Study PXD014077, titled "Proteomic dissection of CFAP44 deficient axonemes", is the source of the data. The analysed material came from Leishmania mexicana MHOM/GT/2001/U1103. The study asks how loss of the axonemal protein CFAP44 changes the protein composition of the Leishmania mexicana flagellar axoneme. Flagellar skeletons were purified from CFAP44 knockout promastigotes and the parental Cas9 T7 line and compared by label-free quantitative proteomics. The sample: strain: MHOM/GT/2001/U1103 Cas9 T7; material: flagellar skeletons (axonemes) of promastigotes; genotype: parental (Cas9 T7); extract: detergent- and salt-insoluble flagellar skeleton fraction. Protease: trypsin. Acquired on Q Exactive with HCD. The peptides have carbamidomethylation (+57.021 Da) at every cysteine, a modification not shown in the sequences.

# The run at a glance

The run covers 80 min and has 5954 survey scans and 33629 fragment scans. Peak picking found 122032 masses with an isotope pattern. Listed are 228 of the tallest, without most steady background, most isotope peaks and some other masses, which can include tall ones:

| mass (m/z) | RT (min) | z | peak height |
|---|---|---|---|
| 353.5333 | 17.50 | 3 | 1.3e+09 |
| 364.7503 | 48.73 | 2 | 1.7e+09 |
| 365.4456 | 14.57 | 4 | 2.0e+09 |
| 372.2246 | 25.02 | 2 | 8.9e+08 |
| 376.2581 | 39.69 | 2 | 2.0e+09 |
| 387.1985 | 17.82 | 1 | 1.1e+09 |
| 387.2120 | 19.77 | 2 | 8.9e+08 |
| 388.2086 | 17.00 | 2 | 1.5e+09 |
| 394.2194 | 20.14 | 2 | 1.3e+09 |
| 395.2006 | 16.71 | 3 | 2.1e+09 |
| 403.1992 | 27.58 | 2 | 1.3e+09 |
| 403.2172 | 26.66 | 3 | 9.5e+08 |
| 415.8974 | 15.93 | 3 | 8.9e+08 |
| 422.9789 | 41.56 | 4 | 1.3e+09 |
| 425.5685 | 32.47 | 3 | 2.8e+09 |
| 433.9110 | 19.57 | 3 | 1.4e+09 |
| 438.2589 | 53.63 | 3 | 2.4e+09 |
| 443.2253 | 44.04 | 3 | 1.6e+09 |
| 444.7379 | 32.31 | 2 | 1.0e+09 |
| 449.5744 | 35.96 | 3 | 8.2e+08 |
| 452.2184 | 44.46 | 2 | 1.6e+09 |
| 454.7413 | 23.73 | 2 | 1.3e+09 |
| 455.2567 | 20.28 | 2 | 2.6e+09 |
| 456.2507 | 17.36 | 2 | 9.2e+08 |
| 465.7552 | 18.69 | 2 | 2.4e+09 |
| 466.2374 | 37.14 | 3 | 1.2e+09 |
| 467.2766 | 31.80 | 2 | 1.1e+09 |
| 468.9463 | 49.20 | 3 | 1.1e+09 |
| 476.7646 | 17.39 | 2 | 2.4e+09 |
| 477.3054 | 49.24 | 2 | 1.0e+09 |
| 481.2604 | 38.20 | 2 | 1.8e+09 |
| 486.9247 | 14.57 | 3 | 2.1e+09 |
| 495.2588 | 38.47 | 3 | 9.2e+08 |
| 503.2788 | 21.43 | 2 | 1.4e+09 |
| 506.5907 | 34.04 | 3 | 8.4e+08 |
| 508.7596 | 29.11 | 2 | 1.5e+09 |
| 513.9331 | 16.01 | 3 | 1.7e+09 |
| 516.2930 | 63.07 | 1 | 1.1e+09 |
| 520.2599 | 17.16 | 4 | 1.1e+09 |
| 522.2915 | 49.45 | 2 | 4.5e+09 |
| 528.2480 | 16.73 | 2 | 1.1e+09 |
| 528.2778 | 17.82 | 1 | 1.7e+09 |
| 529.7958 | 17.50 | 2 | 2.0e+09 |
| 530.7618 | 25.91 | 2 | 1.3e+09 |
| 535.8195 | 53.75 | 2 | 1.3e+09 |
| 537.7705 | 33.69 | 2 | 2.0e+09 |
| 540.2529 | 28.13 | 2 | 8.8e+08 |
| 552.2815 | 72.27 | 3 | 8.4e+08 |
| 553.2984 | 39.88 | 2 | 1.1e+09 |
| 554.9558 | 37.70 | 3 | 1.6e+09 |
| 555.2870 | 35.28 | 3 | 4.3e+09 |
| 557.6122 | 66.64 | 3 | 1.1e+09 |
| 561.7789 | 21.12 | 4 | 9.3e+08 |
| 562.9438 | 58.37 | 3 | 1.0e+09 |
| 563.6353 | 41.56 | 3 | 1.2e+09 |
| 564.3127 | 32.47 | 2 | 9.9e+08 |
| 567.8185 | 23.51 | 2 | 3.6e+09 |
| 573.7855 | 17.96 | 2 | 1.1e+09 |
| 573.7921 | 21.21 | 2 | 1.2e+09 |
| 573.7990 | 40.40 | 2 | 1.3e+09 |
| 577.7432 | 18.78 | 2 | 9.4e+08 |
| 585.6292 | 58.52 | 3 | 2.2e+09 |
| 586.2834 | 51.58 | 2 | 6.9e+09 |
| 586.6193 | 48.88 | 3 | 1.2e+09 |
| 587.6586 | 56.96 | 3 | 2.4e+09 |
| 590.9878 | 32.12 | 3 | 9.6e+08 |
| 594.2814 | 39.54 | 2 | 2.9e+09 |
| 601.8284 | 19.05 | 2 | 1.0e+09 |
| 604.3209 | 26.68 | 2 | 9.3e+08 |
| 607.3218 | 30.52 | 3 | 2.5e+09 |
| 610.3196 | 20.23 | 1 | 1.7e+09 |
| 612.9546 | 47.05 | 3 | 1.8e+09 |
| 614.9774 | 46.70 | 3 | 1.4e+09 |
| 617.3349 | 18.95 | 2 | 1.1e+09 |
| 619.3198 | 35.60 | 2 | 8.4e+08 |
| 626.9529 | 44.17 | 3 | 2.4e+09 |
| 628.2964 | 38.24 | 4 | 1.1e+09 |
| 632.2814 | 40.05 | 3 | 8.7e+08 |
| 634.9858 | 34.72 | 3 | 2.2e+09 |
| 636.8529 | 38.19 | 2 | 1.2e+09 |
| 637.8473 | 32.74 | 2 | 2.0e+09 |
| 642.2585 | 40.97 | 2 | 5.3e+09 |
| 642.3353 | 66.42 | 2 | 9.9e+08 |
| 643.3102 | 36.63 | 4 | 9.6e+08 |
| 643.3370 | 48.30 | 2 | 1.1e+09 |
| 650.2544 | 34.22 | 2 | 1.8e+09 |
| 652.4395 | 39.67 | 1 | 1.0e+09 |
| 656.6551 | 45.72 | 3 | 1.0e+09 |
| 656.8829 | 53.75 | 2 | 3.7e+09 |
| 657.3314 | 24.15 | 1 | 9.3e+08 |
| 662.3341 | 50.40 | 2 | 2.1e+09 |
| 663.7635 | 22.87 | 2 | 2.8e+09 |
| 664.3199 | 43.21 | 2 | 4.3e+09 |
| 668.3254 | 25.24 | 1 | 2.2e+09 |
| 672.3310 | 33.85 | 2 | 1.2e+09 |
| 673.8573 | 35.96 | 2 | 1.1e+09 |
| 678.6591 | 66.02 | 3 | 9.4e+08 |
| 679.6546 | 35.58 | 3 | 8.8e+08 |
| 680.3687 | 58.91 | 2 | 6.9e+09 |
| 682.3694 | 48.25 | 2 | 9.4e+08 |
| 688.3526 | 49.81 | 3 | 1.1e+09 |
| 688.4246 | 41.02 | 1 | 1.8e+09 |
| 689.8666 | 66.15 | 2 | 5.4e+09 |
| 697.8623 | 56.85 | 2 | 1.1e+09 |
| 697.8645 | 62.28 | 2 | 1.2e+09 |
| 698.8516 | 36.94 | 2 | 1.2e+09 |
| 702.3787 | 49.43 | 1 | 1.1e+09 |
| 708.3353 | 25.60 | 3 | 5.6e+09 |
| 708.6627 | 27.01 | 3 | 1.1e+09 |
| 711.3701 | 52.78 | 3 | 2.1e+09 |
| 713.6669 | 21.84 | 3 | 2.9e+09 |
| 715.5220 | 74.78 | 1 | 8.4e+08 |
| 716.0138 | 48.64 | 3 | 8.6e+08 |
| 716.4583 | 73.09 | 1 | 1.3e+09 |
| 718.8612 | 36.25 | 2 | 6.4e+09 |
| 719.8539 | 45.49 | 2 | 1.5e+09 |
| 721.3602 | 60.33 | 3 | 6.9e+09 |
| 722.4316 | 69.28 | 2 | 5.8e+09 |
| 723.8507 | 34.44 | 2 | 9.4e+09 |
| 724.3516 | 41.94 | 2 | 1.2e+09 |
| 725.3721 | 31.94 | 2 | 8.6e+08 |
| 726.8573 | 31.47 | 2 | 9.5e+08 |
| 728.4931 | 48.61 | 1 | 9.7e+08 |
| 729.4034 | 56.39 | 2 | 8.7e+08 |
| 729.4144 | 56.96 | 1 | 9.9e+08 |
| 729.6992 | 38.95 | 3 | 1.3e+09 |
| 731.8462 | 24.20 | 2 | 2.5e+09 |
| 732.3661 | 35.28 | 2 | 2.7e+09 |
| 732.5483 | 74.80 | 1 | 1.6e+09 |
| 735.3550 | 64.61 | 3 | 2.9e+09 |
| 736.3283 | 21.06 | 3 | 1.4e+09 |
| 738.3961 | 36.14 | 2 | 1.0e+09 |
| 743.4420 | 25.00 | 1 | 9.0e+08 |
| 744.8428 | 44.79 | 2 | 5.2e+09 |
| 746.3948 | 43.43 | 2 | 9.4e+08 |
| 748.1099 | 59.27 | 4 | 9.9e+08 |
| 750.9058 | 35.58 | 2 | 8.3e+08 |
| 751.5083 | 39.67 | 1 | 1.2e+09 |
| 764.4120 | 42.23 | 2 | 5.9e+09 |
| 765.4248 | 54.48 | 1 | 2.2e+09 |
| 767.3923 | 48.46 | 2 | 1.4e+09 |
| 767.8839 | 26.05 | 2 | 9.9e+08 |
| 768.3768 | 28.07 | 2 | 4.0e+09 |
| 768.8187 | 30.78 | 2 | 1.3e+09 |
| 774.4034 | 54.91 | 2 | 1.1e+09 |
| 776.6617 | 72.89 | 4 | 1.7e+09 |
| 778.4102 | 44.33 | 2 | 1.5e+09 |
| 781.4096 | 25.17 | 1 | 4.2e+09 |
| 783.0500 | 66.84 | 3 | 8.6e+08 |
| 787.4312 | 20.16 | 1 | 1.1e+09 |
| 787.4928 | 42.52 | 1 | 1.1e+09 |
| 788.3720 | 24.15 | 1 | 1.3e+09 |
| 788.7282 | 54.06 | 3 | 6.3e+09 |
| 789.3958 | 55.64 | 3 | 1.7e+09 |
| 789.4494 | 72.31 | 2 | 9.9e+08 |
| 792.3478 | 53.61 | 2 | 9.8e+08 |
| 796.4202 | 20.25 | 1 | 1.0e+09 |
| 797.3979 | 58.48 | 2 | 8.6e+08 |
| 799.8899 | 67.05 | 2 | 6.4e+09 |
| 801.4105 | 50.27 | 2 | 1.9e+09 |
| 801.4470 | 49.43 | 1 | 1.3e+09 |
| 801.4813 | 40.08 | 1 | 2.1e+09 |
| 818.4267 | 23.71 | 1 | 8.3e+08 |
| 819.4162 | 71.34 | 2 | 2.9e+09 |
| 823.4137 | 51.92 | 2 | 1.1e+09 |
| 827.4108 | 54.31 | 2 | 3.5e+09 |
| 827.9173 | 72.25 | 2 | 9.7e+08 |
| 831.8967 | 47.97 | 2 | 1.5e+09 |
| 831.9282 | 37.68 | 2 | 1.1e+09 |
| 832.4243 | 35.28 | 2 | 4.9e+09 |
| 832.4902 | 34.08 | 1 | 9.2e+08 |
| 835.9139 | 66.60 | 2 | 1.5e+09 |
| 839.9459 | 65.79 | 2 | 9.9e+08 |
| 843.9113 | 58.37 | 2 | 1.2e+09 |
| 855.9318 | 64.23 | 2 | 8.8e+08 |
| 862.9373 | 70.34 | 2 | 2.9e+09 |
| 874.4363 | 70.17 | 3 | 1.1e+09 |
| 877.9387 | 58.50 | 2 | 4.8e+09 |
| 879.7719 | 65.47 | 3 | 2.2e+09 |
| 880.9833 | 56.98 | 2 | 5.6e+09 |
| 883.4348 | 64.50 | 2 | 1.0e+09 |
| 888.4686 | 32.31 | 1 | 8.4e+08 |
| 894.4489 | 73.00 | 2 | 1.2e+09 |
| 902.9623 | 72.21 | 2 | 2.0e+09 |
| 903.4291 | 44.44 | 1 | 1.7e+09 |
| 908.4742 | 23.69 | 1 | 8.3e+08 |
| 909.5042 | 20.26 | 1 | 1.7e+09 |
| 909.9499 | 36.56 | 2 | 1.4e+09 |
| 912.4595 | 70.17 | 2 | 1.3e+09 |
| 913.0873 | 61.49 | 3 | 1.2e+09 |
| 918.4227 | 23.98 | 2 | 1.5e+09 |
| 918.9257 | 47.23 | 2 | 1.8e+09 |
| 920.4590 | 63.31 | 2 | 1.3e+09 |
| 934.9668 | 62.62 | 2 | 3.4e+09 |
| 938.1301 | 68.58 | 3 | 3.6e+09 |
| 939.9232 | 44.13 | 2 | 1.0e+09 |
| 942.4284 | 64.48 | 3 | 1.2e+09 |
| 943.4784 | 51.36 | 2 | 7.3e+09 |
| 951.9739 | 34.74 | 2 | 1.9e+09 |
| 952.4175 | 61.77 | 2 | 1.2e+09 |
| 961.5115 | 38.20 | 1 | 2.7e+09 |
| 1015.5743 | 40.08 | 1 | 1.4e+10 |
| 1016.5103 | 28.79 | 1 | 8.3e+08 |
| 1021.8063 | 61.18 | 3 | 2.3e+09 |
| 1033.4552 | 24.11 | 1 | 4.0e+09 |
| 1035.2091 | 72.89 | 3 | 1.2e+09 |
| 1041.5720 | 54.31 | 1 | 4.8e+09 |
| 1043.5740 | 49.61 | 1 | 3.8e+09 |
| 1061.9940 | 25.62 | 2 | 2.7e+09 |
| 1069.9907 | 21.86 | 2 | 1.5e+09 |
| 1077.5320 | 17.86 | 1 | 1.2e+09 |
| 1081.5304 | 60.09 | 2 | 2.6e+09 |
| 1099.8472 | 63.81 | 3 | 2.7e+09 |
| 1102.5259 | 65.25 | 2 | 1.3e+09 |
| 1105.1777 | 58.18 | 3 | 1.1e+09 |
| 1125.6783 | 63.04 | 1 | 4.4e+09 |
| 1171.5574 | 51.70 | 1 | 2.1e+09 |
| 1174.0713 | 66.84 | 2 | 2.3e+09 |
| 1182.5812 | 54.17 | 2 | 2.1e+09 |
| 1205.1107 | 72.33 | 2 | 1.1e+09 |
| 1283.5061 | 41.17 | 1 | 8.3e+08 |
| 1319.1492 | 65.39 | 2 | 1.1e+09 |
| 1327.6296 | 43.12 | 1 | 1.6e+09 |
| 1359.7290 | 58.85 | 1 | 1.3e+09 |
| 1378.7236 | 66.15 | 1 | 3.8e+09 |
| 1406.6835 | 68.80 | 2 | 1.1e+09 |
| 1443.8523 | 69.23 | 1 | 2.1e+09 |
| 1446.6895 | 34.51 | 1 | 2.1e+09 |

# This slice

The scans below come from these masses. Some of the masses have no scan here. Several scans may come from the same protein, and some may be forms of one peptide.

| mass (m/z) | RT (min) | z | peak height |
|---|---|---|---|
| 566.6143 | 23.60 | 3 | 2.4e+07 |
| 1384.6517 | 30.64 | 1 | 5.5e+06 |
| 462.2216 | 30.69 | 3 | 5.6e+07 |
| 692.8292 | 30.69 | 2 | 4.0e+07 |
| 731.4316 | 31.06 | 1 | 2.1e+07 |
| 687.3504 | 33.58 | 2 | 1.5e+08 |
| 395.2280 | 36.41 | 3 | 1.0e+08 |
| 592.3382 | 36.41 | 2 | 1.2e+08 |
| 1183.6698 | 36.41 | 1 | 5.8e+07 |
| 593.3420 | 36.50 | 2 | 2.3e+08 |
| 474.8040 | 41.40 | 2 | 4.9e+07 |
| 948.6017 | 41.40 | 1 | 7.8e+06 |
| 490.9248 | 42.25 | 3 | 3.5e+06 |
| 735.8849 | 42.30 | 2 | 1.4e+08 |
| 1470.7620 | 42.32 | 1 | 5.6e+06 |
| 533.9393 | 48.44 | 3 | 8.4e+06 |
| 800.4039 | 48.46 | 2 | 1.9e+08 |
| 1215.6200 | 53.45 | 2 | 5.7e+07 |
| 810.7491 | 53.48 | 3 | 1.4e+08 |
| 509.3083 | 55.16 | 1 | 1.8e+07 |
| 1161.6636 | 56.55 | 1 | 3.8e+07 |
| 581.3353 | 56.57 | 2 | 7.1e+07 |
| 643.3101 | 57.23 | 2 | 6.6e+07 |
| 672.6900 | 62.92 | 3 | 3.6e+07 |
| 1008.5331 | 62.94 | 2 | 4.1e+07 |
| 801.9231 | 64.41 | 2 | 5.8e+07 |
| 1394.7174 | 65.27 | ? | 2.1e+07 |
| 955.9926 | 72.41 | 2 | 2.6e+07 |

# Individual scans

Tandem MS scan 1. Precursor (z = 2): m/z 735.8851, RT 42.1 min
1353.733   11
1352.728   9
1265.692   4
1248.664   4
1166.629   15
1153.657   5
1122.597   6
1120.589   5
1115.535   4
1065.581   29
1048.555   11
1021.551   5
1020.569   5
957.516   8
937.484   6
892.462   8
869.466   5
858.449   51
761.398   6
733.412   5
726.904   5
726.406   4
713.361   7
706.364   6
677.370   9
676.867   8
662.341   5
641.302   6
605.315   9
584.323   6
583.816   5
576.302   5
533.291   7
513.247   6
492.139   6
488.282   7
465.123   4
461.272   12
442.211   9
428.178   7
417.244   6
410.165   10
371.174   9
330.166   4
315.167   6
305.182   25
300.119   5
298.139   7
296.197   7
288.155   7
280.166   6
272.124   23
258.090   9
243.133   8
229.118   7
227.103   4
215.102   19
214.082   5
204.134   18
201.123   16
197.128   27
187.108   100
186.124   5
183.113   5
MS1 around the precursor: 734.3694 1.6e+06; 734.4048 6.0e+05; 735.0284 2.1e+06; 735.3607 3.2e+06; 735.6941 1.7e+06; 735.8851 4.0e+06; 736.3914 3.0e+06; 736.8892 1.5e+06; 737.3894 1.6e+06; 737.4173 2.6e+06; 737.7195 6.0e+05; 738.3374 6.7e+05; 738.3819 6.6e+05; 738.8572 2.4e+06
Peak assignments: {"y(2)-NH3+": 201.123, "b(3)-H2O+": 300.119, "y(4)+": 417.244, "y(5)+": 488.282, "y(7)+": 761.398, "y(8)+": 858.449, "y(9)+": 957.516}
Candidates, best first:
#1 STEPVVPCIAAQAK (90%)
From: Paraflagellar rod component (LMXM_36_5870, E9AU22)

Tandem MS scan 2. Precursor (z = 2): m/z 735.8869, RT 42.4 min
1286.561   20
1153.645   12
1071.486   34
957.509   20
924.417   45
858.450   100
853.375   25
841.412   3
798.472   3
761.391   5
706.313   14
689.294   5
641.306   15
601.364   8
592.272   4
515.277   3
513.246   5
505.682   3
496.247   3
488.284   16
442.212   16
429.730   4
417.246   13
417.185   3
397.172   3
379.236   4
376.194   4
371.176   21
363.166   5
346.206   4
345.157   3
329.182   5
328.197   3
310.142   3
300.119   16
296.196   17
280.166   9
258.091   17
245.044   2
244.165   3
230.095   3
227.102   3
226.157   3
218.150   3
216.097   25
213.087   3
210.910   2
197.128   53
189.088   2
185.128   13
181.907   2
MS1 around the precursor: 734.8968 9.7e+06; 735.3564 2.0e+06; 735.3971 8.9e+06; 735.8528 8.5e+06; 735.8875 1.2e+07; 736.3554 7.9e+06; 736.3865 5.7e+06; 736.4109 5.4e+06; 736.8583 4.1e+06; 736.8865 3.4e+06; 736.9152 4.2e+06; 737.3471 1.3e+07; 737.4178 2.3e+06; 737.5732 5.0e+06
The same precursor as scan 1 and at about the same time. Recurring here: scan 1's y(4)+, y(5)+, y(7)+, y(8)+ and y(9)+.
Peak assignments: {"b(2)+": 189.088, "y(2)+": 218.150, "internal PVV": 296.196, "b(3)-H2O+": 300.119, "y(3)-H2O+": 328.197, "y(3)-NH3+": 329.182, "internal CIA": 345.157, "y(3)+": 346.206, "internal PCI": 371.176, "b(4)-H2O+": 397.172, "y(4)+": 417.246, "y(8)++": 429.730, "internal PCIA": 442.212, "y(5)+": 488.284, "b(5)-H2O+": 496.247, "internal PCIAA": 513.246, "y(6)+": 601.364, "internal PCIAAQ": 641.306, "y(7)+": 761.391, "y(8)-NH3+": 841.412, "y(8)+": 858.450, "y(9)+": 957.509, "y(11)+": 1153.645}
Candidates, best first:
#1 STEPVVPCIAAQAK (99%)
From: Paraflagellar rod component (LMXM_36_5870, E9AU22)

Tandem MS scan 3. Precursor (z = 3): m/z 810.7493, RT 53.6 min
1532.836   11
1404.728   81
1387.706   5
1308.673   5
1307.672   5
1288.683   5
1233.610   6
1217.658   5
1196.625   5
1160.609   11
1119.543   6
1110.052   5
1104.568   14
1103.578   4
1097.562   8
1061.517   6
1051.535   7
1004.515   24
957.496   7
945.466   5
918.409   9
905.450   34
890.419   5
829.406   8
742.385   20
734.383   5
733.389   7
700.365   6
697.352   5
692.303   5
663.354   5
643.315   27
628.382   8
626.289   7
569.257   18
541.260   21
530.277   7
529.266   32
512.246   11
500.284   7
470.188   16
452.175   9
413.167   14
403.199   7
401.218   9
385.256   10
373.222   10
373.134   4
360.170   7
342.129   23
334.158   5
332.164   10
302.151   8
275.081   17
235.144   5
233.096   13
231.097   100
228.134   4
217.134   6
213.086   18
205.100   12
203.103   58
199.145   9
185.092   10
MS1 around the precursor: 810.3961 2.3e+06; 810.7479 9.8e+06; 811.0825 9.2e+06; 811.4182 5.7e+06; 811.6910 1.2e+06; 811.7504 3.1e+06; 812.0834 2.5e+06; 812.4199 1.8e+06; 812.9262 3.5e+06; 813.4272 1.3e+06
Peak assignments: {"internal VV": 199.145, "a(2)+": 203.103, "b(2)-H2O+": 213.086, "internal AGV": 228.134, "b(2)+": 231.097, "internal PFG": 302.151, "internal PDE": 342.129, "internal DEAG": 373.134, "internal KPF": 373.222, "internal PFGV": 401.218, "internal PDEA": 413.167, "internal PDEAG": 470.188, "internal PFGVV": 500.284, "y(5)-NH3+": 512.246, "y(5)+": 529.266, "internal PDEAGV": 569.257, "y(6)-NH3+": 626.289, "y(6)+": 643.315, "internal PFGVVY": 663.354, "y(7)+": 742.385, "y(8)+": 905.450, "y(9)+": 1004.515, "y(10)+": 1103.578, "y(11)+": 1160.609, "y(12)+": 1307.672, "y(12)+ M+1": 1308.673, "y(13)-NH3+": 1387.706, "y(13)+": 1404.728}
Candidates, best first:
#1 TEVPDEAGVKPFGVVYVNPGAER (99%)
From: Paraflagellar rod component (LMXM_36_5870, E9AU22)

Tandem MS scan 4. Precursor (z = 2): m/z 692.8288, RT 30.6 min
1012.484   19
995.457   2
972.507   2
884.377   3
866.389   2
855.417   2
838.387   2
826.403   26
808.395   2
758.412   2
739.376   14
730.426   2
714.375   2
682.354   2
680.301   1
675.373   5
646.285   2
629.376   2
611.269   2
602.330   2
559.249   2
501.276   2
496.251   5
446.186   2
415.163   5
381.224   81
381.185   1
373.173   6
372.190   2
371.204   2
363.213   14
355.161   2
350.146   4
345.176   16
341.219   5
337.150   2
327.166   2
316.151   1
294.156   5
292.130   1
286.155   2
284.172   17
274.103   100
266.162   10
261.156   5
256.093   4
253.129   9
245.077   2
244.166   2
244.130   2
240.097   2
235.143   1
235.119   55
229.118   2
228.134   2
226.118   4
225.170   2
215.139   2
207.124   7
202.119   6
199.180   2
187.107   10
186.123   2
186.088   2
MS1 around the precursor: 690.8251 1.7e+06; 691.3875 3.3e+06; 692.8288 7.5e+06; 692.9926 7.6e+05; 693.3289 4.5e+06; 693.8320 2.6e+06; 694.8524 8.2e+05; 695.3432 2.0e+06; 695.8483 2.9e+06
Peak assignments: {"internal SV": 187.107, "internal PH-CO": 207.124, "internal GSV-H2O": 226.118, "internal PH": 235.119, "internal GSV": 244.130, "b(3)-H2O+": 256.093, "y(2)-H2O+": 266.162, "b(3)+": 274.103, "y(2)+": 284.172, "internal VW": 286.155, "a(4)+": 345.176, "internal DPH": 350.146, "b(4)-H2O+": 355.161, "y(3)-H2O+": 363.213, "b(4)+": 373.173, "y(3)+": 381.224, "y(4)+": 496.251, "b(5)+": 559.249, "b(6)+": 646.285, "y(6)+": 682.354, "y(7)+": 739.376, "y(8)-H2O+": 808.395, "y(8)+": 826.403, "y(9)-NH3+": 995.457, "y(9)+": 1012.484}
Candidates, best first:
#1 TGDVWSGSVDPHK (99%)
From: Paraflagellar rod component (LMXM_36_5870, E9AU22)

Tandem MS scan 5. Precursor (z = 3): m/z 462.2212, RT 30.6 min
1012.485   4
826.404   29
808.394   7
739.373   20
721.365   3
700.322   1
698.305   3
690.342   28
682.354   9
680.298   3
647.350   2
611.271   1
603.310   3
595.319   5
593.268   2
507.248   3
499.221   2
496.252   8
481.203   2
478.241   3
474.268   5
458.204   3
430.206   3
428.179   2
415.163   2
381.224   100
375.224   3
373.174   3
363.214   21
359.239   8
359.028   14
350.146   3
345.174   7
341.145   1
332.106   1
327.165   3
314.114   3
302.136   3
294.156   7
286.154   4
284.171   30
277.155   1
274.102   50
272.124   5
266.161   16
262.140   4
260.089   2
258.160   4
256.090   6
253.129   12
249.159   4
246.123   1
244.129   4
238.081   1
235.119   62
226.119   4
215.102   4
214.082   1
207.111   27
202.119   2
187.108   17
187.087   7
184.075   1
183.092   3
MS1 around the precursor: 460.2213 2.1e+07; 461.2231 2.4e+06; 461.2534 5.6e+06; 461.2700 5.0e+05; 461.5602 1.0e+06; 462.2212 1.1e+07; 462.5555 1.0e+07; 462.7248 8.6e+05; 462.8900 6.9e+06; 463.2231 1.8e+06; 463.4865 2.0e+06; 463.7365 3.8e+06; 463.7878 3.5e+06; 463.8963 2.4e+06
The same neutral mass as scan 4, in a different charge state and at about the same time. The peaks in common include scan 4's b(4)+, y(2)+, y(3)+, y(4)+, y(6)+, y(7)+, y(8)+ and y(9)+.
Peak assignments: {"internal SV": 187.108, "internal DV": 215.102, "internal GSV-H2O": 226.119, "internal PH": 235.119, "internal GSV": 244.129, "b(3)-H2O+": 256.090, "internal VW-CO": 258.160, "y(2)-H2O+": 266.161, "internal GDV": 272.124, "b(3)+": 274.102, "y(2)+": 284.171, "internal VW": 286.154, "internal SVD": 302.136, "a(4)+": 345.174, "internal DPH": 350.146, "y(3)-H2O+": 363.214, "b(4)+": 373.174, "y(3)+": 381.224, "internal VWSG": 430.206, "internal GDVW": 458.204, "y(4)-H2O+": 478.241, "y(4)+": 496.252, "y(5)+": 595.319, "y(6)+": 682.354, "y(7)-H2O+": 721.365, "y(7)+": 739.373, "y(8)-H2O+": 808.394, "y(8)+": 826.404, "y(9)+": 1012.485}
Candidates, best first:
#1 TGDVWSGSVDPHK (99%)
From: Paraflagellar rod component (LMXM_36_5870, E9AU22)

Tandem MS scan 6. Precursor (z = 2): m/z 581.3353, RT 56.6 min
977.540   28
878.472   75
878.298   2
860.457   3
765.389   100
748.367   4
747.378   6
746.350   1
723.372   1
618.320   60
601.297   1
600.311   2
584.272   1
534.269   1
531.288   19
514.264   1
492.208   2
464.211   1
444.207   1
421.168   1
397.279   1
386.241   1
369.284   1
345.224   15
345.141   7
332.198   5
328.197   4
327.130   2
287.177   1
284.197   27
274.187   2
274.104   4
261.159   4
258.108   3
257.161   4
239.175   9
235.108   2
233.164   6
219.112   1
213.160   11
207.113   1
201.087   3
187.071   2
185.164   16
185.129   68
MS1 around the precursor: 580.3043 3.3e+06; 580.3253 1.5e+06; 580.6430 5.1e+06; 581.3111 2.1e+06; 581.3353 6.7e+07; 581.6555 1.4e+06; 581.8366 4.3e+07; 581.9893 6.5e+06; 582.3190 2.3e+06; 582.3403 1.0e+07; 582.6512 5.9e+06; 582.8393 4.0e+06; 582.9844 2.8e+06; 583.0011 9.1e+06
Peak assignments: {"b(2)+": 185.129, "internal LV-CO": 185.164, "internal GE": 187.071, "internal EA": 201.087, "internal FS-CO": 207.113, "internal LV": 213.160, "internal LF-CO": 233.164, "internal FS": 235.108, "y(2)-NH3+": 257.161, "internal GEA": 258.108, "internal LF": 261.159, "internal SGE": 274.104, "y(2)+": 274.187, "b(3)+": 284.197, "y(3)-NH3+": 328.197, "internal SGEA": 345.141, "y(3)+": 345.224, "a(4)+": 369.284, "b(4)+": 397.279, "internal FSGE": 421.168, "y(5)-NH3+": 514.264, "y(5)+": 531.288, "y(6)-H2O+": 600.311, "y(6)-NH3+": 601.297, "y(6)+": 618.320, "y(7)-H2O+": 747.378, "y(7)-NH3+": 748.367, "y(7)+": 765.389, "y(8)-H2O+": 860.457, "y(8)+": 878.472, "y(9)+": 977.540}
Candidates, best first:
#1 ALVLFSGEAVR (99%)
From: Paraflagellar rod component (LMXM_36_5870, E9AU22)

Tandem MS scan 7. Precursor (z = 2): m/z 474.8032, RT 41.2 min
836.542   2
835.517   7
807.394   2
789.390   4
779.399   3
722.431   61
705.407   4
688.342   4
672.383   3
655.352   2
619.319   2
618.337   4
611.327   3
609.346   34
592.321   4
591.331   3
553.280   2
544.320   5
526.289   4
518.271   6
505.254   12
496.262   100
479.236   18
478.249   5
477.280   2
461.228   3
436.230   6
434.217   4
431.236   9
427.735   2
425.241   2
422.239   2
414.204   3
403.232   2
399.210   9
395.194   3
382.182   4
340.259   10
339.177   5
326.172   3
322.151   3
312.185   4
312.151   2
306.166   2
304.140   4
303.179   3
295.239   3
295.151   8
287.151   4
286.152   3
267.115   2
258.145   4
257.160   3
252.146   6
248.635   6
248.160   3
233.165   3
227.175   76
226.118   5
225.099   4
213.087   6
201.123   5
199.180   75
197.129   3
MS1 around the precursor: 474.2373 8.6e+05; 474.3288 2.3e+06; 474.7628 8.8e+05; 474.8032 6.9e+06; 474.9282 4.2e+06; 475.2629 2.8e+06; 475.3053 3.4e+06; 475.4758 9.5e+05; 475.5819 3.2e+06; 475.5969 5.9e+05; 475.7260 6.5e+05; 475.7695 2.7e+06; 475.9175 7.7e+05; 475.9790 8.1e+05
Peak assignments: {"a(2)+": 199.180, "internal SH": 225.099, "b(2)+": 227.175, "y(4)++": 248.635, "y(2)-NH3+": 295.151, "internal PSH-H2O": 304.140, "internal PSH": 322.151, "b(3)+": 340.259, "y(3)-NH3+": 382.182, "y(3)+": 399.210, "y(4)-H2O+": 478.249, "y(4)-NH3+": 479.236, "y(4)+": 496.262, "y(5)-H2O+": 591.331, "y(5)-NH3+": 592.321, "y(5)+": 609.346, "y(6)-NH3+": 705.407, "y(6)+": 722.431, "y(7)+": 835.517}
Candidates, best first:
#1 LLLLPSHR (99%)
From: Paraflagellar rod component (LMXM_36_5870, E9AU22)

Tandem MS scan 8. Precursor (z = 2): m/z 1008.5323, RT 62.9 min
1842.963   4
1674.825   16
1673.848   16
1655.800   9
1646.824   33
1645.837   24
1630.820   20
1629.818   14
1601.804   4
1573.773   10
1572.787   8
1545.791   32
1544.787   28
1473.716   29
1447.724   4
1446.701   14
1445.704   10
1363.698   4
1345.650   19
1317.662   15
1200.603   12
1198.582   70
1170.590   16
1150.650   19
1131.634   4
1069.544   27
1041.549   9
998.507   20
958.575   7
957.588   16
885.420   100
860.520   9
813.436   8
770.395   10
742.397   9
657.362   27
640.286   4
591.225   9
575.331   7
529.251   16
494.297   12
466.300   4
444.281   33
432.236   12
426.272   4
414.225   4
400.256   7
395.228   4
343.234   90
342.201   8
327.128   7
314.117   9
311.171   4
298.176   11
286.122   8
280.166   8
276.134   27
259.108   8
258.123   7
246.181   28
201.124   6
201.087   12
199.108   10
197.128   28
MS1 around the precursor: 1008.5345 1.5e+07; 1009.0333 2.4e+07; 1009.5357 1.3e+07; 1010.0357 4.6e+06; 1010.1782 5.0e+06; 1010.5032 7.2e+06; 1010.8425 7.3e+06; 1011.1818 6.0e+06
Peak assignments: {"internal PV": 197.128, "internal TP": 199.108, "internal AE": 201.087, "internal VT": 201.124, "y(2)+": 246.181, "b(2)+": 258.123, "internal FQ": 276.134, "internal VTP-H2O": 280.166, "internal VTP": 298.176, "internal IDL": 342.201, "y(3)+": 343.234, "b(3)+": 414.225, "y(4)-H2O+": 426.272, "y(4)+": 444.281, "b(4)+": 529.251, "b(6)-NH3+": 640.286, "a(7)+": 742.397, "b(7)+": 770.395, "b(8)+": 885.420, "b(9)+": 998.507, "a(10)+": 1041.549, "b(10)+": 1069.544, "y(10)+": 1131.634, "a(11)+": 1170.590, "b(11)+": 1198.582, "a(12)+": 1317.662, "b(12)+": 1345.650, "b(13)+": 1473.716, "a(14)+": 1544.787, "a(14)+ M+1": 1545.791, "b(14)+": 1572.787}
Candidates, best first:
#1 AWRDGAIDLAEFQVTPVK (99%)
From: Paraflagellar rod component (LMXM_36_5870, E9AU22)

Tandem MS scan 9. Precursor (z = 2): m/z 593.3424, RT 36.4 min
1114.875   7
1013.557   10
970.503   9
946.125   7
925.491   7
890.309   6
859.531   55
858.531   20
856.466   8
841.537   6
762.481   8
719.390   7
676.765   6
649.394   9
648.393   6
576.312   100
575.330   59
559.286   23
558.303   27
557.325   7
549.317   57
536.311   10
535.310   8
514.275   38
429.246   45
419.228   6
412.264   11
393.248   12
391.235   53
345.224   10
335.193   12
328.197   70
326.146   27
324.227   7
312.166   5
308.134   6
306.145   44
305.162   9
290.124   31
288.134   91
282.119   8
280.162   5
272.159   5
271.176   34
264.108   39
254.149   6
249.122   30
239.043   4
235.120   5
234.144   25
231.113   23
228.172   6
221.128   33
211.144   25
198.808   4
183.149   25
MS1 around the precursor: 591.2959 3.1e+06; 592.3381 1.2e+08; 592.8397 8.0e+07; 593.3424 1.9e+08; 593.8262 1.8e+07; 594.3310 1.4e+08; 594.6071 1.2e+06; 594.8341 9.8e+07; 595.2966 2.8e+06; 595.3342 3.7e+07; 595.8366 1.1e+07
Peak assignments: {"y(2)+": 234.144, "b(3)-H2O+": 308.134, "b(3)+": 326.146, "y(3)+": 335.193, "y(5)+": 535.310, "y(5)+ M+1": 536.311, "y(6)+": 648.393, "y(6)+ M+1": 649.394, "y(8)+": 858.531, "y(8)+ M+1": 859.531}
Candidates, best first:
#1 STHPLLSLTSK selected as M+2 (75%)
From: Paraflagellar rod component (LMXM_36_5870, E9AU22), if the peptide is right

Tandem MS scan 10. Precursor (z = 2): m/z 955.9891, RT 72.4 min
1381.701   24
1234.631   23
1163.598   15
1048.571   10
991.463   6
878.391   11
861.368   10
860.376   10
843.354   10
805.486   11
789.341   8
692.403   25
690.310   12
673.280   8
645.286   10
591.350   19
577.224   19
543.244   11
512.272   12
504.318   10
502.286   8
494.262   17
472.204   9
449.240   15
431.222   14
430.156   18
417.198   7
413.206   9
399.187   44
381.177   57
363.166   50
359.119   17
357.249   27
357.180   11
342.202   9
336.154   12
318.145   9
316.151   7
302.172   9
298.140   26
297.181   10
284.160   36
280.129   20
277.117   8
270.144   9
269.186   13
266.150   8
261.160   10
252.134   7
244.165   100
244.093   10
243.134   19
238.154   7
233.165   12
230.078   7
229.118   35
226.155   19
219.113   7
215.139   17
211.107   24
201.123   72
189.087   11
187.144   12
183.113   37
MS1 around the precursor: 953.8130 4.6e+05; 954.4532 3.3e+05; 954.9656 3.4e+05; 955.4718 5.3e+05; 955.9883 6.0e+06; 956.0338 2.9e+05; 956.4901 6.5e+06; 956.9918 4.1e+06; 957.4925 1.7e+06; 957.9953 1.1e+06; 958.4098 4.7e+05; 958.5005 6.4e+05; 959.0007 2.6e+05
Peak assignments: {"internal TL-CO": 187.144, "internal ST": 189.087, "a(2)+": 201.123, "b(2)-H2O+": 211.107, "internal TL": 215.139, "internal FA": 219.113, "y(2)-H2O+": 226.155, "b(2)+": 229.118, "internal DN": 230.078, "internal LF-CO": 233.165, "internal EI": 243.134, "internal NE": 244.093, "y(2)+": 244.165, "internal LF": 261.160, "internal STL-H2O": 284.160, "b(3)-H2O+": 298.140, "internal STL": 302.172, "b(3)+": 316.151, "internal TSF-H2O": 318.145, "internal TSF": 336.154, "internal NEI": 357.180, "y(3)+": 357.249, "internal DNE": 359.119, "b(4)-H2O+": 399.187, "b(4)+": 417.198, "internal ADNE": 430.156, "internal STLF": 449.240, "internal DNEI": 472.204, "y(4)+": 504.318, "b(5)-H2O+": 512.272, "y(5)+": 591.350, "y(6)+": 692.403, "y(7)+": 805.486, "y(9)+": 1048.571, "y(10)+": 1163.598, "y(11)+": 1234.631, "y(12)+": 1381.701}
Candidates, best first:
#1 EVSTLFADNEITSFLPK (99%)
From: Paraflagellar rod component (LMXM_36_5870, E9AU22)

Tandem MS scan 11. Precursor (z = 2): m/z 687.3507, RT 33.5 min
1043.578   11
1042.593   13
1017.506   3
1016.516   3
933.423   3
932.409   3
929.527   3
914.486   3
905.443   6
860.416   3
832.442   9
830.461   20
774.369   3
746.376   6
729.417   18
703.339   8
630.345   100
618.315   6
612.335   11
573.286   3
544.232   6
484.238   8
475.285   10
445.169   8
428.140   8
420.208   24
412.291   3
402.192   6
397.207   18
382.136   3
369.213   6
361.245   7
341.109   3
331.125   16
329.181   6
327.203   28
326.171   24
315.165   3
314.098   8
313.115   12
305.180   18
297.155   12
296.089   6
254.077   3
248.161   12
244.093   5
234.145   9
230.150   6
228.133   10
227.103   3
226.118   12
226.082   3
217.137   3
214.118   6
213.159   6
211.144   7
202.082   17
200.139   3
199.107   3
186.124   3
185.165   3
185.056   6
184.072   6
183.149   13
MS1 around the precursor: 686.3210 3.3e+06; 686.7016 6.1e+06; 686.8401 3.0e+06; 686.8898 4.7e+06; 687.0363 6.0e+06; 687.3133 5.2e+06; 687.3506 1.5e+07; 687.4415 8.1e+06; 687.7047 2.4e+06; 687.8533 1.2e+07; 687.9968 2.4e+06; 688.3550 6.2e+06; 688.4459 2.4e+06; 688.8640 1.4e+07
Peak assignments: {"internal PI-CO": 183.149, "b(2)-H2O+": 184.072, "b(2)-NH3+": 185.056, "internal NV-CO": 186.124, "b(2)+": 202.082, "internal PI": 211.144, "internal NV": 214.118, "internal EN-H2O": 226.082, "y(2)+": 234.145, "internal EN": 244.093, "internal NVT-H2O": 297.155, "y(3)+": 305.180, "b(3)-H2O+": 313.115, "b(3)-NH3+": 314.098, "internal NVT": 315.165, "internal PID": 326.171, "b(3)+": 331.125, "internal PIDA": 397.207, "y(4)-H2O+": 402.192, "y(4)+": 420.208, "b(4)-NH3+": 428.140, "b(4)+": 445.169, "internal PIDAS": 484.238, "b(5)+": 544.232, "y(6)-H2O+": 612.335, "y(6)+": 630.345, "y(7)+": 729.417, "y(8)+": 830.461, "y(9)+": 929.527, "y(10)+": 1043.578}
Candidates, best first:
#1 NSENVTVPIDASK (99%)
From: Paraflagellar rod component (LMXM_36_5870, E9AU22)

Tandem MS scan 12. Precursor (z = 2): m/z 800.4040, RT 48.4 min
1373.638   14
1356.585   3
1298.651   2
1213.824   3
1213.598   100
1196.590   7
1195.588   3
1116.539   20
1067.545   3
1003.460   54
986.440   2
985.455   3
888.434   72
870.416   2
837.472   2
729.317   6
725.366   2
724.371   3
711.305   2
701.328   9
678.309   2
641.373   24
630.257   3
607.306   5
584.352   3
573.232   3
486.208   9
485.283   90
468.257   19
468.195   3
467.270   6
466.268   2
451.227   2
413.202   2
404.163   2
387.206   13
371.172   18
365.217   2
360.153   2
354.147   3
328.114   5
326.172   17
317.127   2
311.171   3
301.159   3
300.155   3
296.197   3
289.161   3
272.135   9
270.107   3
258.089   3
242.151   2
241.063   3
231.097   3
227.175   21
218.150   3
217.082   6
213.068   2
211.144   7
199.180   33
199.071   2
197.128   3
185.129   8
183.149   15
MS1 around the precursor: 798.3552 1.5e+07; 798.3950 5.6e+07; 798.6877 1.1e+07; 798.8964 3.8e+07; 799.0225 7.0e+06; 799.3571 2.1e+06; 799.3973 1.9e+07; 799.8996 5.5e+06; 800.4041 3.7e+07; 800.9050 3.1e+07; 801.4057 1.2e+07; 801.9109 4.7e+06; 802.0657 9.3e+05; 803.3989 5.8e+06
Peak assignments: {"internal PL-CO": 183.149, "internal VP": 197.128, "a(2)+": 199.180, "internal PL": 211.144, "b(2)+": 227.175, "internal CP": 258.089, "y(2)-NH3+": 272.135, "y(2)+": 289.161, "internal VPV": 296.197, "internal PVN": 311.171, "internal CGV": 317.127, "internal PLD": 326.172, "internal ICP": 371.172, "b(3)+": 387.206, "internal SCGV": 404.163, "internal PLDS": 413.202, "y(4)-H2O+": 467.270, "y(4)-NH3+": 468.257, "y(4)+": 485.283, "internal PLDSC": 573.232, "y(5)+": 584.352, "y(11)++": 607.306, "internal PLDSCG": 630.257, "y(6)+": 641.373, "y(12)-H2O++": 678.309, "y(8)-H2O+": 870.416, "y(8)+": 888.434, "y(9)-H2O+": 985.455, "y(9)-NH3+": 986.440, "y(9)+": 1003.460, "y(10)+": 1116.539, "y(11)-H2O+": 1195.588, "y(11)+": 1213.598, "y(12)+": 1373.638}
Candidates, best first:
#1 LICPLDSCGVPVNR (99%)
From: Paraflagellar rod component (LMXM_36_5870, E9AU22)

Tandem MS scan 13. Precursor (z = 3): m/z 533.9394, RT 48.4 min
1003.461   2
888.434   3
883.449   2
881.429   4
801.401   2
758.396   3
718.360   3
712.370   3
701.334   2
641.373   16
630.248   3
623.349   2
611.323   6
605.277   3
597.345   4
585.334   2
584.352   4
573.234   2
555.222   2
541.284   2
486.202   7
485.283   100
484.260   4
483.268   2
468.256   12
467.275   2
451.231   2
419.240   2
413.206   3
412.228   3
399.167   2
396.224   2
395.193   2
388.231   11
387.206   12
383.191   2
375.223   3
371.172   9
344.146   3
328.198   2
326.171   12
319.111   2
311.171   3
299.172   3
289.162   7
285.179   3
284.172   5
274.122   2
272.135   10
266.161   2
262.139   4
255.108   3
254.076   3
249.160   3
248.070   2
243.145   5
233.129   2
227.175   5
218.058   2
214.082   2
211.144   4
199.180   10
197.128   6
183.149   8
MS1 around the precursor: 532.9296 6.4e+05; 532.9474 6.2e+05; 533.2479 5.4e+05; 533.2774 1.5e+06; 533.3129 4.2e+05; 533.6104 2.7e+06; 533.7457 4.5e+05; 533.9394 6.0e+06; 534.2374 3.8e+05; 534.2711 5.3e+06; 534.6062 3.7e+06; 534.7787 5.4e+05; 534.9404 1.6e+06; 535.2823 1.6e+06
Same neutral mass as scan 12, at another charge and at about the same time. Recurring here: scan 12's b(2)+, b(3)+, y(2)+, y(4)+, y(5)+, y(6)+, y(8)+ and y(9)+.
Peak assignments: {"internal PL-CO": 183.149, "internal VP": 197.128, "a(2)+": 199.180, "internal PL": 211.144, "internal CG": 218.058, "b(2)+": 227.175, "y(4)++": 243.145, "internal SC": 248.070, "y(2)-NH3+": 272.135, "internal IC": 274.122, "y(2)+": 289.162, "internal PVN": 311.171, "internal PLD": 326.171, "internal ICP": 371.172, "b(3)+": 387.206, "y(3)+": 388.231, "internal PLDS": 413.206, "y(4)-H2O+": 467.275, "y(4)-NH3+": 468.256, "b(4)+": 484.260, "y(4)+": 485.283, "internal CPLD": 486.202, "internal PLDSC": 573.234, "y(5)+": 584.352, "b(5)+": 597.345, "y(6)+": 641.373, "b(6)+": 712.370, "y(7)+": 801.401, "y(8)+": 888.434, "y(9)+": 1003.461}
Candidates, best first:
#1 LICPLDSCGVPVNR (99%)
From: Paraflagellar rod component (LMXM_36_5870, E9AU22)
Probably co-isolated: ALYLDDLDK/2 at m/z 533.28, with y(2)+ 262.139, y(3)+ 375.223, y(5)+ 605.277, y(6)+ 718.360, y(7)+ 881.429

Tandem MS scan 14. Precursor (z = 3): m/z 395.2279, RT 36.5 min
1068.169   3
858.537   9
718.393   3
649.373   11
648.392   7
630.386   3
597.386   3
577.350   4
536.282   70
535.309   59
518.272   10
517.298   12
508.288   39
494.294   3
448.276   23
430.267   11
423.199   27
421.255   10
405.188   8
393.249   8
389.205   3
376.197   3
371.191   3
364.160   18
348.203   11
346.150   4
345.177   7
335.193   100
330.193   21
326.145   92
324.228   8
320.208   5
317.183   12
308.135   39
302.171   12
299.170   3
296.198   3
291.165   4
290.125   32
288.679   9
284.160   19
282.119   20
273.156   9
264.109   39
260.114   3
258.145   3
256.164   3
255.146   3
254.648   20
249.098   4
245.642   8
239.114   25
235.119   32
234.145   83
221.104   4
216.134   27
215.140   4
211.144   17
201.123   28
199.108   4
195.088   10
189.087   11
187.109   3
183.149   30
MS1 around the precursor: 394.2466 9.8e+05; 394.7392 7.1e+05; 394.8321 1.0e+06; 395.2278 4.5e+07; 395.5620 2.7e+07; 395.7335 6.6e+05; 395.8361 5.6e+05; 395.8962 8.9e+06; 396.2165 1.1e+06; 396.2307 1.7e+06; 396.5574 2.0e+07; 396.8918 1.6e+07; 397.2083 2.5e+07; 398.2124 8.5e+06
Peak assignments: {"internal PL-CO": 183.149, "b(2)+": 189.087, "internal LS": 201.123, "internal PL": 211.144, "internal LT": 215.140, "y(2)-H2O+": 216.134, "internal TH-H2O": 221.104, "y(2)+": 234.145, "internal HP": 235.119, "internal TH": 239.114, "internal SLT-H2O": 284.160, "internal SLT": 302.171, "b(3)-H2O+": 308.135, "y(3)-H2O+": 317.183, "internal PLL": 324.228, "b(3)+": 326.145, "y(3)+": 335.193, "internal HPL": 348.203, "internal SLTS": 389.205, "b(4)-H2O+": 405.188, "y(8)-NH3++": 421.255, "b(4)+": 423.199, "y(4)-H2O+": 430.267, "y(4)+": 448.276, "a(5)+": 508.288, "y(5)-H2O+": 517.298, "b(5)-H2O+": 518.272, "y(5)+": 535.309, "b(5)+": 536.282, "y(6)-H2O+": 630.386, "y(6)+": 648.392, "b(6)+": 649.373, "b(7)-H2O+": 718.393, "y(8)+": 858.537}
Candidates, best first:
#1 STHPLLSLTSK (99%)
From: Paraflagellar rod component (LMXM_36_5870, E9AU22)

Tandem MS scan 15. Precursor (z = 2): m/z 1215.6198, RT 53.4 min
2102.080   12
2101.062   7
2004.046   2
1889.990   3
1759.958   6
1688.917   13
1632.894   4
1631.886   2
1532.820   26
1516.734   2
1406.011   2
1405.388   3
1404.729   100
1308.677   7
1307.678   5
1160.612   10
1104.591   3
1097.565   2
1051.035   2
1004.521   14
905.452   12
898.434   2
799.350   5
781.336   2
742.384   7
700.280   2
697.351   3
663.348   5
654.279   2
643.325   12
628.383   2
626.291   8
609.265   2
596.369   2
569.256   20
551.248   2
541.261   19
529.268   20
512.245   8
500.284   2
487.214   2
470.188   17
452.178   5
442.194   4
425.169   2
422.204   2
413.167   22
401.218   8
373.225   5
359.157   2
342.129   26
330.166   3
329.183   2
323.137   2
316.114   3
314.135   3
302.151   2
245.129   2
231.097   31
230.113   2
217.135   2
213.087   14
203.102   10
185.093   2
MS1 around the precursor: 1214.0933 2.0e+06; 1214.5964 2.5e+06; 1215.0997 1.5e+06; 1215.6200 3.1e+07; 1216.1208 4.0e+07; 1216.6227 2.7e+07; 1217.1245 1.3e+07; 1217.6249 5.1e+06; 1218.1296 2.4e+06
The same neutral mass as scan 3, in a different charge state and at about the same time. The peaks in common include that scan's y(5)+, y(6)+, y(7)+, y(8)+, y(9)+, y(11)+, y(12)+ and y(13)+.
Peak assignments: {"a(2)+": 203.102, "b(2)-H2O+": 213.087, "internal PF-CO": 217.135, "b(2)+": 231.097, "internal PF": 245.129, "internal PFG": 302.151, "internal DEA": 316.114, "b(3)+": 330.166, "internal PDE": 342.129, "internal KPF": 373.225, "internal PFGV": 401.218, "internal PDEA": 413.167, "internal PDEAG": 470.188, "y(5)-NH3+": 512.245, "y(5)+": 529.268, "internal PDEAGV": 569.256, "y(6)-NH3+": 626.291, "y(6)+": 643.325, "internal PFGVVY": 663.348, "y(7)+": 742.384, "b(8)-H2O+": 781.336, "b(8)+": 799.350, "y(8)+": 905.452, "y(9)+": 1004.521, "y(20)++": 1051.035, "y(11)+": 1160.612, "y(12)+": 1307.678, "y(12)+ M+1": 1308.677, "y(13)+": 1404.729, "y(14)+": 1532.820, "y(15)+": 1631.886, "y(16)+": 1688.917, "y(17)+": 1759.958, "y(19)+": 2004.046, "y(20)+": 2101.062, "y(20)+ M+1": 2102.080}
Candidates, best first:
#1 TEVPDEAGVKPFGVVYVNPGAER (99%)
From: Paraflagellar rod component (LMXM_36_5870, E9AU22)

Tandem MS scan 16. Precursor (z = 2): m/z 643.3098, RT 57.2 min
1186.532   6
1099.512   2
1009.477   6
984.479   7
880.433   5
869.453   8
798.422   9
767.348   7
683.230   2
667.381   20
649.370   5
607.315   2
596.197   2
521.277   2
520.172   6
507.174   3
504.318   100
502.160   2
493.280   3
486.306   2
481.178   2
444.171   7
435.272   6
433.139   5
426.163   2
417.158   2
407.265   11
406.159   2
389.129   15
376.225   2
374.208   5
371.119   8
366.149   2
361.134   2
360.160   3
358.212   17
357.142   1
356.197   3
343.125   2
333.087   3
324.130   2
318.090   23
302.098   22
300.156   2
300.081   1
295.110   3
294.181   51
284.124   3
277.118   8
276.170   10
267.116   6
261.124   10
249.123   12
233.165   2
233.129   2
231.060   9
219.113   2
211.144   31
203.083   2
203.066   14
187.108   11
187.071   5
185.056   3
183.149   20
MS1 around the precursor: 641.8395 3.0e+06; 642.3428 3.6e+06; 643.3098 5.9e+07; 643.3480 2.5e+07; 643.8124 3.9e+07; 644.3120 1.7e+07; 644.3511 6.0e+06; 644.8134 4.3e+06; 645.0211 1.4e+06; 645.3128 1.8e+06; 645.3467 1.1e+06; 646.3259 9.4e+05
Peak assignments: {"internal PL-CO": 183.149, "internal SD-H2O": 185.056, "internal DA": 187.071, "b(2)+": 187.108, "internal SD": 203.066, "internal AM": 203.083, "internal PL": 211.144, "internal DD": 231.060, "internal YP-CO": 233.129, "internal YP": 261.124, "internal MY-CO": 267.116, "y(2)-H2O+": 276.170, "b(3)-H2O+": 284.124, "y(2)+": 294.181, "internal MY": 295.110, "internal DDA": 302.098, "internal PLF": 358.212, "internal AMY": 366.149, "internal YPL": 374.208, "internal SDDA": 389.129, "y(3)+": 407.265, "b(4)+": 417.158, "internal DDAM": 433.139, "internal DAMY": 481.178, "y(4)-H2O+": 486.306, "y(4)+": 504.318, "internal YPLF": 521.277, "y(5)+": 667.381, "y(6)+": 798.422, "y(7)+": 869.453, "y(8)+": 984.479, "y(9)+": 1099.512}
Candidates, best first:
#1 VSDDAMYPLFK (99%)
From: Paraflagellar rod component (LMXM_36_5870, E9AU22)
Probably co-isolated: FEELCGDLFR/2 at m/z 643.30, with b(2)+ 277.118, b(3)+ 406.159, y(3)+ 435.272, y(6)+ 767.348, y(7)+ 880.433, y(8)+ 1009.477

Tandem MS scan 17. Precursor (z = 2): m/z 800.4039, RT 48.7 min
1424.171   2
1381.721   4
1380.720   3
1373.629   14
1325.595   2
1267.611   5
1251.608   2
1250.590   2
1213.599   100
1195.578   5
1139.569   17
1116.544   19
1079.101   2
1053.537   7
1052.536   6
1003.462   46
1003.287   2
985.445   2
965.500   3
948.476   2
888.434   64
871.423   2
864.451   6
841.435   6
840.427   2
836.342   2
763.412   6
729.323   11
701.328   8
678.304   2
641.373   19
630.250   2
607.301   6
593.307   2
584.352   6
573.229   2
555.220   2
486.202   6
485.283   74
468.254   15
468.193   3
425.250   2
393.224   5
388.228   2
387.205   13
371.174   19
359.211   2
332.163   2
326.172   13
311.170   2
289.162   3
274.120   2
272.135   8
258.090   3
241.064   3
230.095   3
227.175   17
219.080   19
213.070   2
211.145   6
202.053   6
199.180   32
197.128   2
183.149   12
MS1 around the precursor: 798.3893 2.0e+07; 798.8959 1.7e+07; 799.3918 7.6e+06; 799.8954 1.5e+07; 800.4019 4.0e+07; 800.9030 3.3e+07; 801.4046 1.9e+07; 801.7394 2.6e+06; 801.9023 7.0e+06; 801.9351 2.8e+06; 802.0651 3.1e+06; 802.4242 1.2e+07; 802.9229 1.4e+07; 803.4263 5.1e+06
Same precursor as scan 12 and at about the same time. Recurring here: that scan's y(5)+, y(6)+, y(8)+, y(9)+, y(10)+, y(11)+, y(11)++ and y(12)+.
Peak assignments: {"internal PL-CO": 183.149, "internal VP": 197.128, "a(2)+": 199.180, "internal PL": 211.145, "b(2)+": 227.175, "internal CP-CO": 230.095, "internal CP": 258.090, "y(2)-NH3+": 272.135, "internal IC": 274.120, "y(2)+": 289.162, "internal PVN": 311.170, "internal PLD": 326.172, "a(3)+": 359.211, "internal ICP": 371.174, "b(3)+": 387.205, "y(3)+": 388.228, "y(4)-NH3+": 468.254, "y(4)+": 485.283, "internal CPLD": 486.202, "internal PLDSC": 573.229, "y(5)+": 584.352, "y(11)++": 607.301, "y(6)+": 641.373, "y(8)+": 888.434, "y(9)-H2O+": 985.445, "y(9)+": 1003.462, "y(10)+": 1116.544, "y(11)-H2O+": 1195.578, "y(11)+": 1213.599, "y(12)+": 1373.629}
Candidates, best first:
#1 LICPLDSCGVPVNR (99%)
From: Paraflagellar rod component (LMXM_36_5870, E9AU22)

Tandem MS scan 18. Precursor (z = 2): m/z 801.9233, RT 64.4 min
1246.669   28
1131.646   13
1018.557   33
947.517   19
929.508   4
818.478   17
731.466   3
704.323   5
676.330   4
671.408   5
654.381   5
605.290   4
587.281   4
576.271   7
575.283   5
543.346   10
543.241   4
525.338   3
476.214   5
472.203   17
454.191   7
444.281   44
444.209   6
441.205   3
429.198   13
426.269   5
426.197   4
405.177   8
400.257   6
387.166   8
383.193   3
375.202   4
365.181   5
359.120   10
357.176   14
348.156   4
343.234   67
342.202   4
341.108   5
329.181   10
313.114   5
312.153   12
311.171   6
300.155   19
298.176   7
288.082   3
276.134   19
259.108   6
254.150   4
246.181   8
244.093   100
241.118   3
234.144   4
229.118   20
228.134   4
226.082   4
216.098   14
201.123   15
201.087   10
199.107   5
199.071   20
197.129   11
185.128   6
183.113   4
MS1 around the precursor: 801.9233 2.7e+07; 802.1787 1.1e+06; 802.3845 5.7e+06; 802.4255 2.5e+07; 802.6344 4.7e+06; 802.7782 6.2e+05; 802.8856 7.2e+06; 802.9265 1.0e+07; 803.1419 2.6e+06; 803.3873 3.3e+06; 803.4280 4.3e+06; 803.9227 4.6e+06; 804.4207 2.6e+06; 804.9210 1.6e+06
Compared with scan 8, this peptide measures about 413.22 Da lighter. The peaks in common include scan 8's y(2)+, y(3)+, y(4)+ and y(10)+. Moved by the same mass: that scan's b(7)+ to 357.176 (b(4)+ here), b(8)+ to 472.203 (b(5)+ here).
Peak assignments: {"internal VT-H2O": 183.113, "internal AI": 185.128, "internal PV": 197.129, "internal TP": 199.107, "internal AE": 201.087, "internal VT": 201.123, "a(3)+": 216.098, "b(3)-H2O+": 226.082, "internal QV": 228.134, "internal ID": 229.118, "b(3)+": 244.093, "y(2)+": 246.181, "internal FQ": 276.134, "internal VTP": 298.176, "internal AID": 300.155, "a(4)+": 329.181, "internal IDL": 342.202, "y(3)+": 343.234, "internal AEF": 348.156, "b(4)+": 357.176, "internal FQV": 375.202, "internal EFQ-H2O": 387.166, "internal EFQ": 405.177, "y(4)-H2O+": 426.269, "internal DLAE": 429.198, "a(5)+": 444.209, "y(4)+": 444.281, "b(5)-H2O+": 454.191, "b(5)+": 472.203, "internal AEFQ": 476.214, "y(5)-H2O+": 525.338, "y(5)+": 543.346, "y(6)-NH3+": 654.381, "y(6)+": 671.408, "y(7)+": 818.478, "y(8)-H2O+": 929.508, "y(8)+": 947.517, "y(9)+": 1018.557, "y(10)+": 1131.646, "y(11)+": 1246.669}
Candidates, best first:
#1 DGAIDLAEFQVTPVK (99%)
From: Paraflagellar rod component (LMXM_36_5870, E9AU22)

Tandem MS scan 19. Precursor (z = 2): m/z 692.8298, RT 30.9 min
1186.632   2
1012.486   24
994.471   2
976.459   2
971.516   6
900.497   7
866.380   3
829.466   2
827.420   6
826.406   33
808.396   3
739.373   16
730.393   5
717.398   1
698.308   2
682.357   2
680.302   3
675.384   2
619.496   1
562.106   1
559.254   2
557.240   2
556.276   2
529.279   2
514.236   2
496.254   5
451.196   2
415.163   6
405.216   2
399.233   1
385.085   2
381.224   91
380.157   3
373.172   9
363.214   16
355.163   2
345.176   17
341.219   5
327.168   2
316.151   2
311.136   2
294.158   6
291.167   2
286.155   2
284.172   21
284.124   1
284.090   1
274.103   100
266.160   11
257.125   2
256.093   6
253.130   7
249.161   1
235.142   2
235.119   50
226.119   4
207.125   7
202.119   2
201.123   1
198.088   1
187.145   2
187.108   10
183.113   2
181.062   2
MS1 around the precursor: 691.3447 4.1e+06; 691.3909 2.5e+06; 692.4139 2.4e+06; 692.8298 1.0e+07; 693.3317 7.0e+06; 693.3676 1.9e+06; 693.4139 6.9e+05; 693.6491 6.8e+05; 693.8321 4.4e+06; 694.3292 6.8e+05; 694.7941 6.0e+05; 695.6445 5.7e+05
The same precursor as scan 4 and at about the same time. The peaks in common include scan 4's b(5)+, y(2)+, y(3)+, y(4)+, y(6)+, y(7)+, y(8)+ and y(9)+.
Peak assignments: {"internal SV": 187.108, "internal PH-CO": 207.125, "internal PH": 235.119, "b(3)-H2O+": 256.093, "y(2)-H2O+": 266.160, "b(3)+": 274.103, "y(2)+": 284.172, "internal VW": 286.155, "a(4)+": 345.176, "b(4)-H2O+": 355.163, "y(3)-H2O+": 363.214, "b(4)+": 373.172, "y(3)+": 381.224, "y(4)+": 496.254, "y(10)++": 556.276, "b(5)+": 559.254, "y(6)+": 682.357, "y(7)+": 739.373, "y(8)-H2O+": 808.396, "y(8)+": 826.406, "y(9)-H2O+": 994.471, "y(9)+": 1012.486}
Candidates, best first:
#1 TGDVWSGSVDPHK (99%)
From: Paraflagellar rod component (LMXM_36_5870, E9AU22)

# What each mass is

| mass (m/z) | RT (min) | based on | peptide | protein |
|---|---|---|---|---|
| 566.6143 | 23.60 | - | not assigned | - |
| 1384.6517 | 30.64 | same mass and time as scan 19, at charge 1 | TGDVWSGSVDPHK | Paraflagellar rod component (E9AU22) |
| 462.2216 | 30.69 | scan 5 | TGDVWSGSVDPHK | Paraflagellar rod component (E9AU22) |
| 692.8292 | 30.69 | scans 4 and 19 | TGDVWSGSVDPHK | Paraflagellar rod component (E9AU22) |
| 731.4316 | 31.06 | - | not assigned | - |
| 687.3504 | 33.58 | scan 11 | NSENVTVPIDASK | Paraflagellar rod component (E9AU22) |
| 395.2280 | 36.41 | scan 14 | STHPLLSLTSK | Paraflagellar rod component (E9AU22) |
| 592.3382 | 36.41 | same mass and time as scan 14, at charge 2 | STHPLLSLTSK | Paraflagellar rod component (E9AU22) |
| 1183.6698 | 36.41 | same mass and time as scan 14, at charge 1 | STHPLLSLTSK | Paraflagellar rod component (E9AU22) |
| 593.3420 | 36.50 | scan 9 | STHPLLSLTSK selected as M+2 (uncertain) | Paraflagellar rod component (E9AU22), if the peptide is right |
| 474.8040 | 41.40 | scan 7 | LLLLPSHR | Paraflagellar rod component (E9AU22) |
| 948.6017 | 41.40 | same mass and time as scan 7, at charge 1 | LLLLPSHR | Paraflagellar rod component (E9AU22) |
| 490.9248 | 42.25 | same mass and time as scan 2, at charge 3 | STEPVVPCIAAQAK | Paraflagellar rod component (E9AU22) |
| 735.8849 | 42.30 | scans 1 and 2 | STEPVVPCIAAQAK | Paraflagellar rod component (E9AU22) |
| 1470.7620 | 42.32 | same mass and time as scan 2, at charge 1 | STEPVVPCIAAQAK | Paraflagellar rod component (E9AU22) |
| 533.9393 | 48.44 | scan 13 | LICPLDSCGVPVNR | Paraflagellar rod component (E9AU22) |
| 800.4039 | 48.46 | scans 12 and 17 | LICPLDSCGVPVNR | Paraflagellar rod component (E9AU22) |
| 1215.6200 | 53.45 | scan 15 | TEVPDEAGVKPFGVVYVNPGAER | Paraflagellar rod component (E9AU22) |
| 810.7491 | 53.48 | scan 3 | TEVPDEAGVKPFGVVYVNPGAER | Paraflagellar rod component (E9AU22) |
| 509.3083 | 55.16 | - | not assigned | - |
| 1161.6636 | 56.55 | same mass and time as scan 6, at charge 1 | ALVLFSGEAVR | Paraflagellar rod component (E9AU22) |
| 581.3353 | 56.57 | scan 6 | ALVLFSGEAVR | Paraflagellar rod component (E9AU22) |
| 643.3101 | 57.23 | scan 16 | VSDDAMYPLFK | Paraflagellar rod component (E9AU22) |
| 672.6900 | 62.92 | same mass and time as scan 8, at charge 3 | AWRDGAIDLAEFQVTPVK | Paraflagellar rod component (E9AU22) |
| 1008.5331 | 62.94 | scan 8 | AWRDGAIDLAEFQVTPVK | Paraflagellar rod component (E9AU22) |
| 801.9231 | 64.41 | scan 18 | DGAIDLAEFQVTPVK | Paraflagellar rod component (E9AU22) |
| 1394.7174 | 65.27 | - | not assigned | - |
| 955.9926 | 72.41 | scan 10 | EVSTLFADNEITSFLPK | Paraflagellar rod component (E9AU22) |

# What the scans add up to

- Scans 1, 2, 3, 4, 5, 6, 7, 8, 10, 11, 12, 13, 14, 15, 16, 17, 18 and 19: 12 peptides of Paraflagellar rod component (LMXM_36_5870, E9AU22). These scans cover residues 341-382, 389-436, 548-560, 650-674, 680-690 and 730-743 of its 795 residues. Scan 9 may belong here too.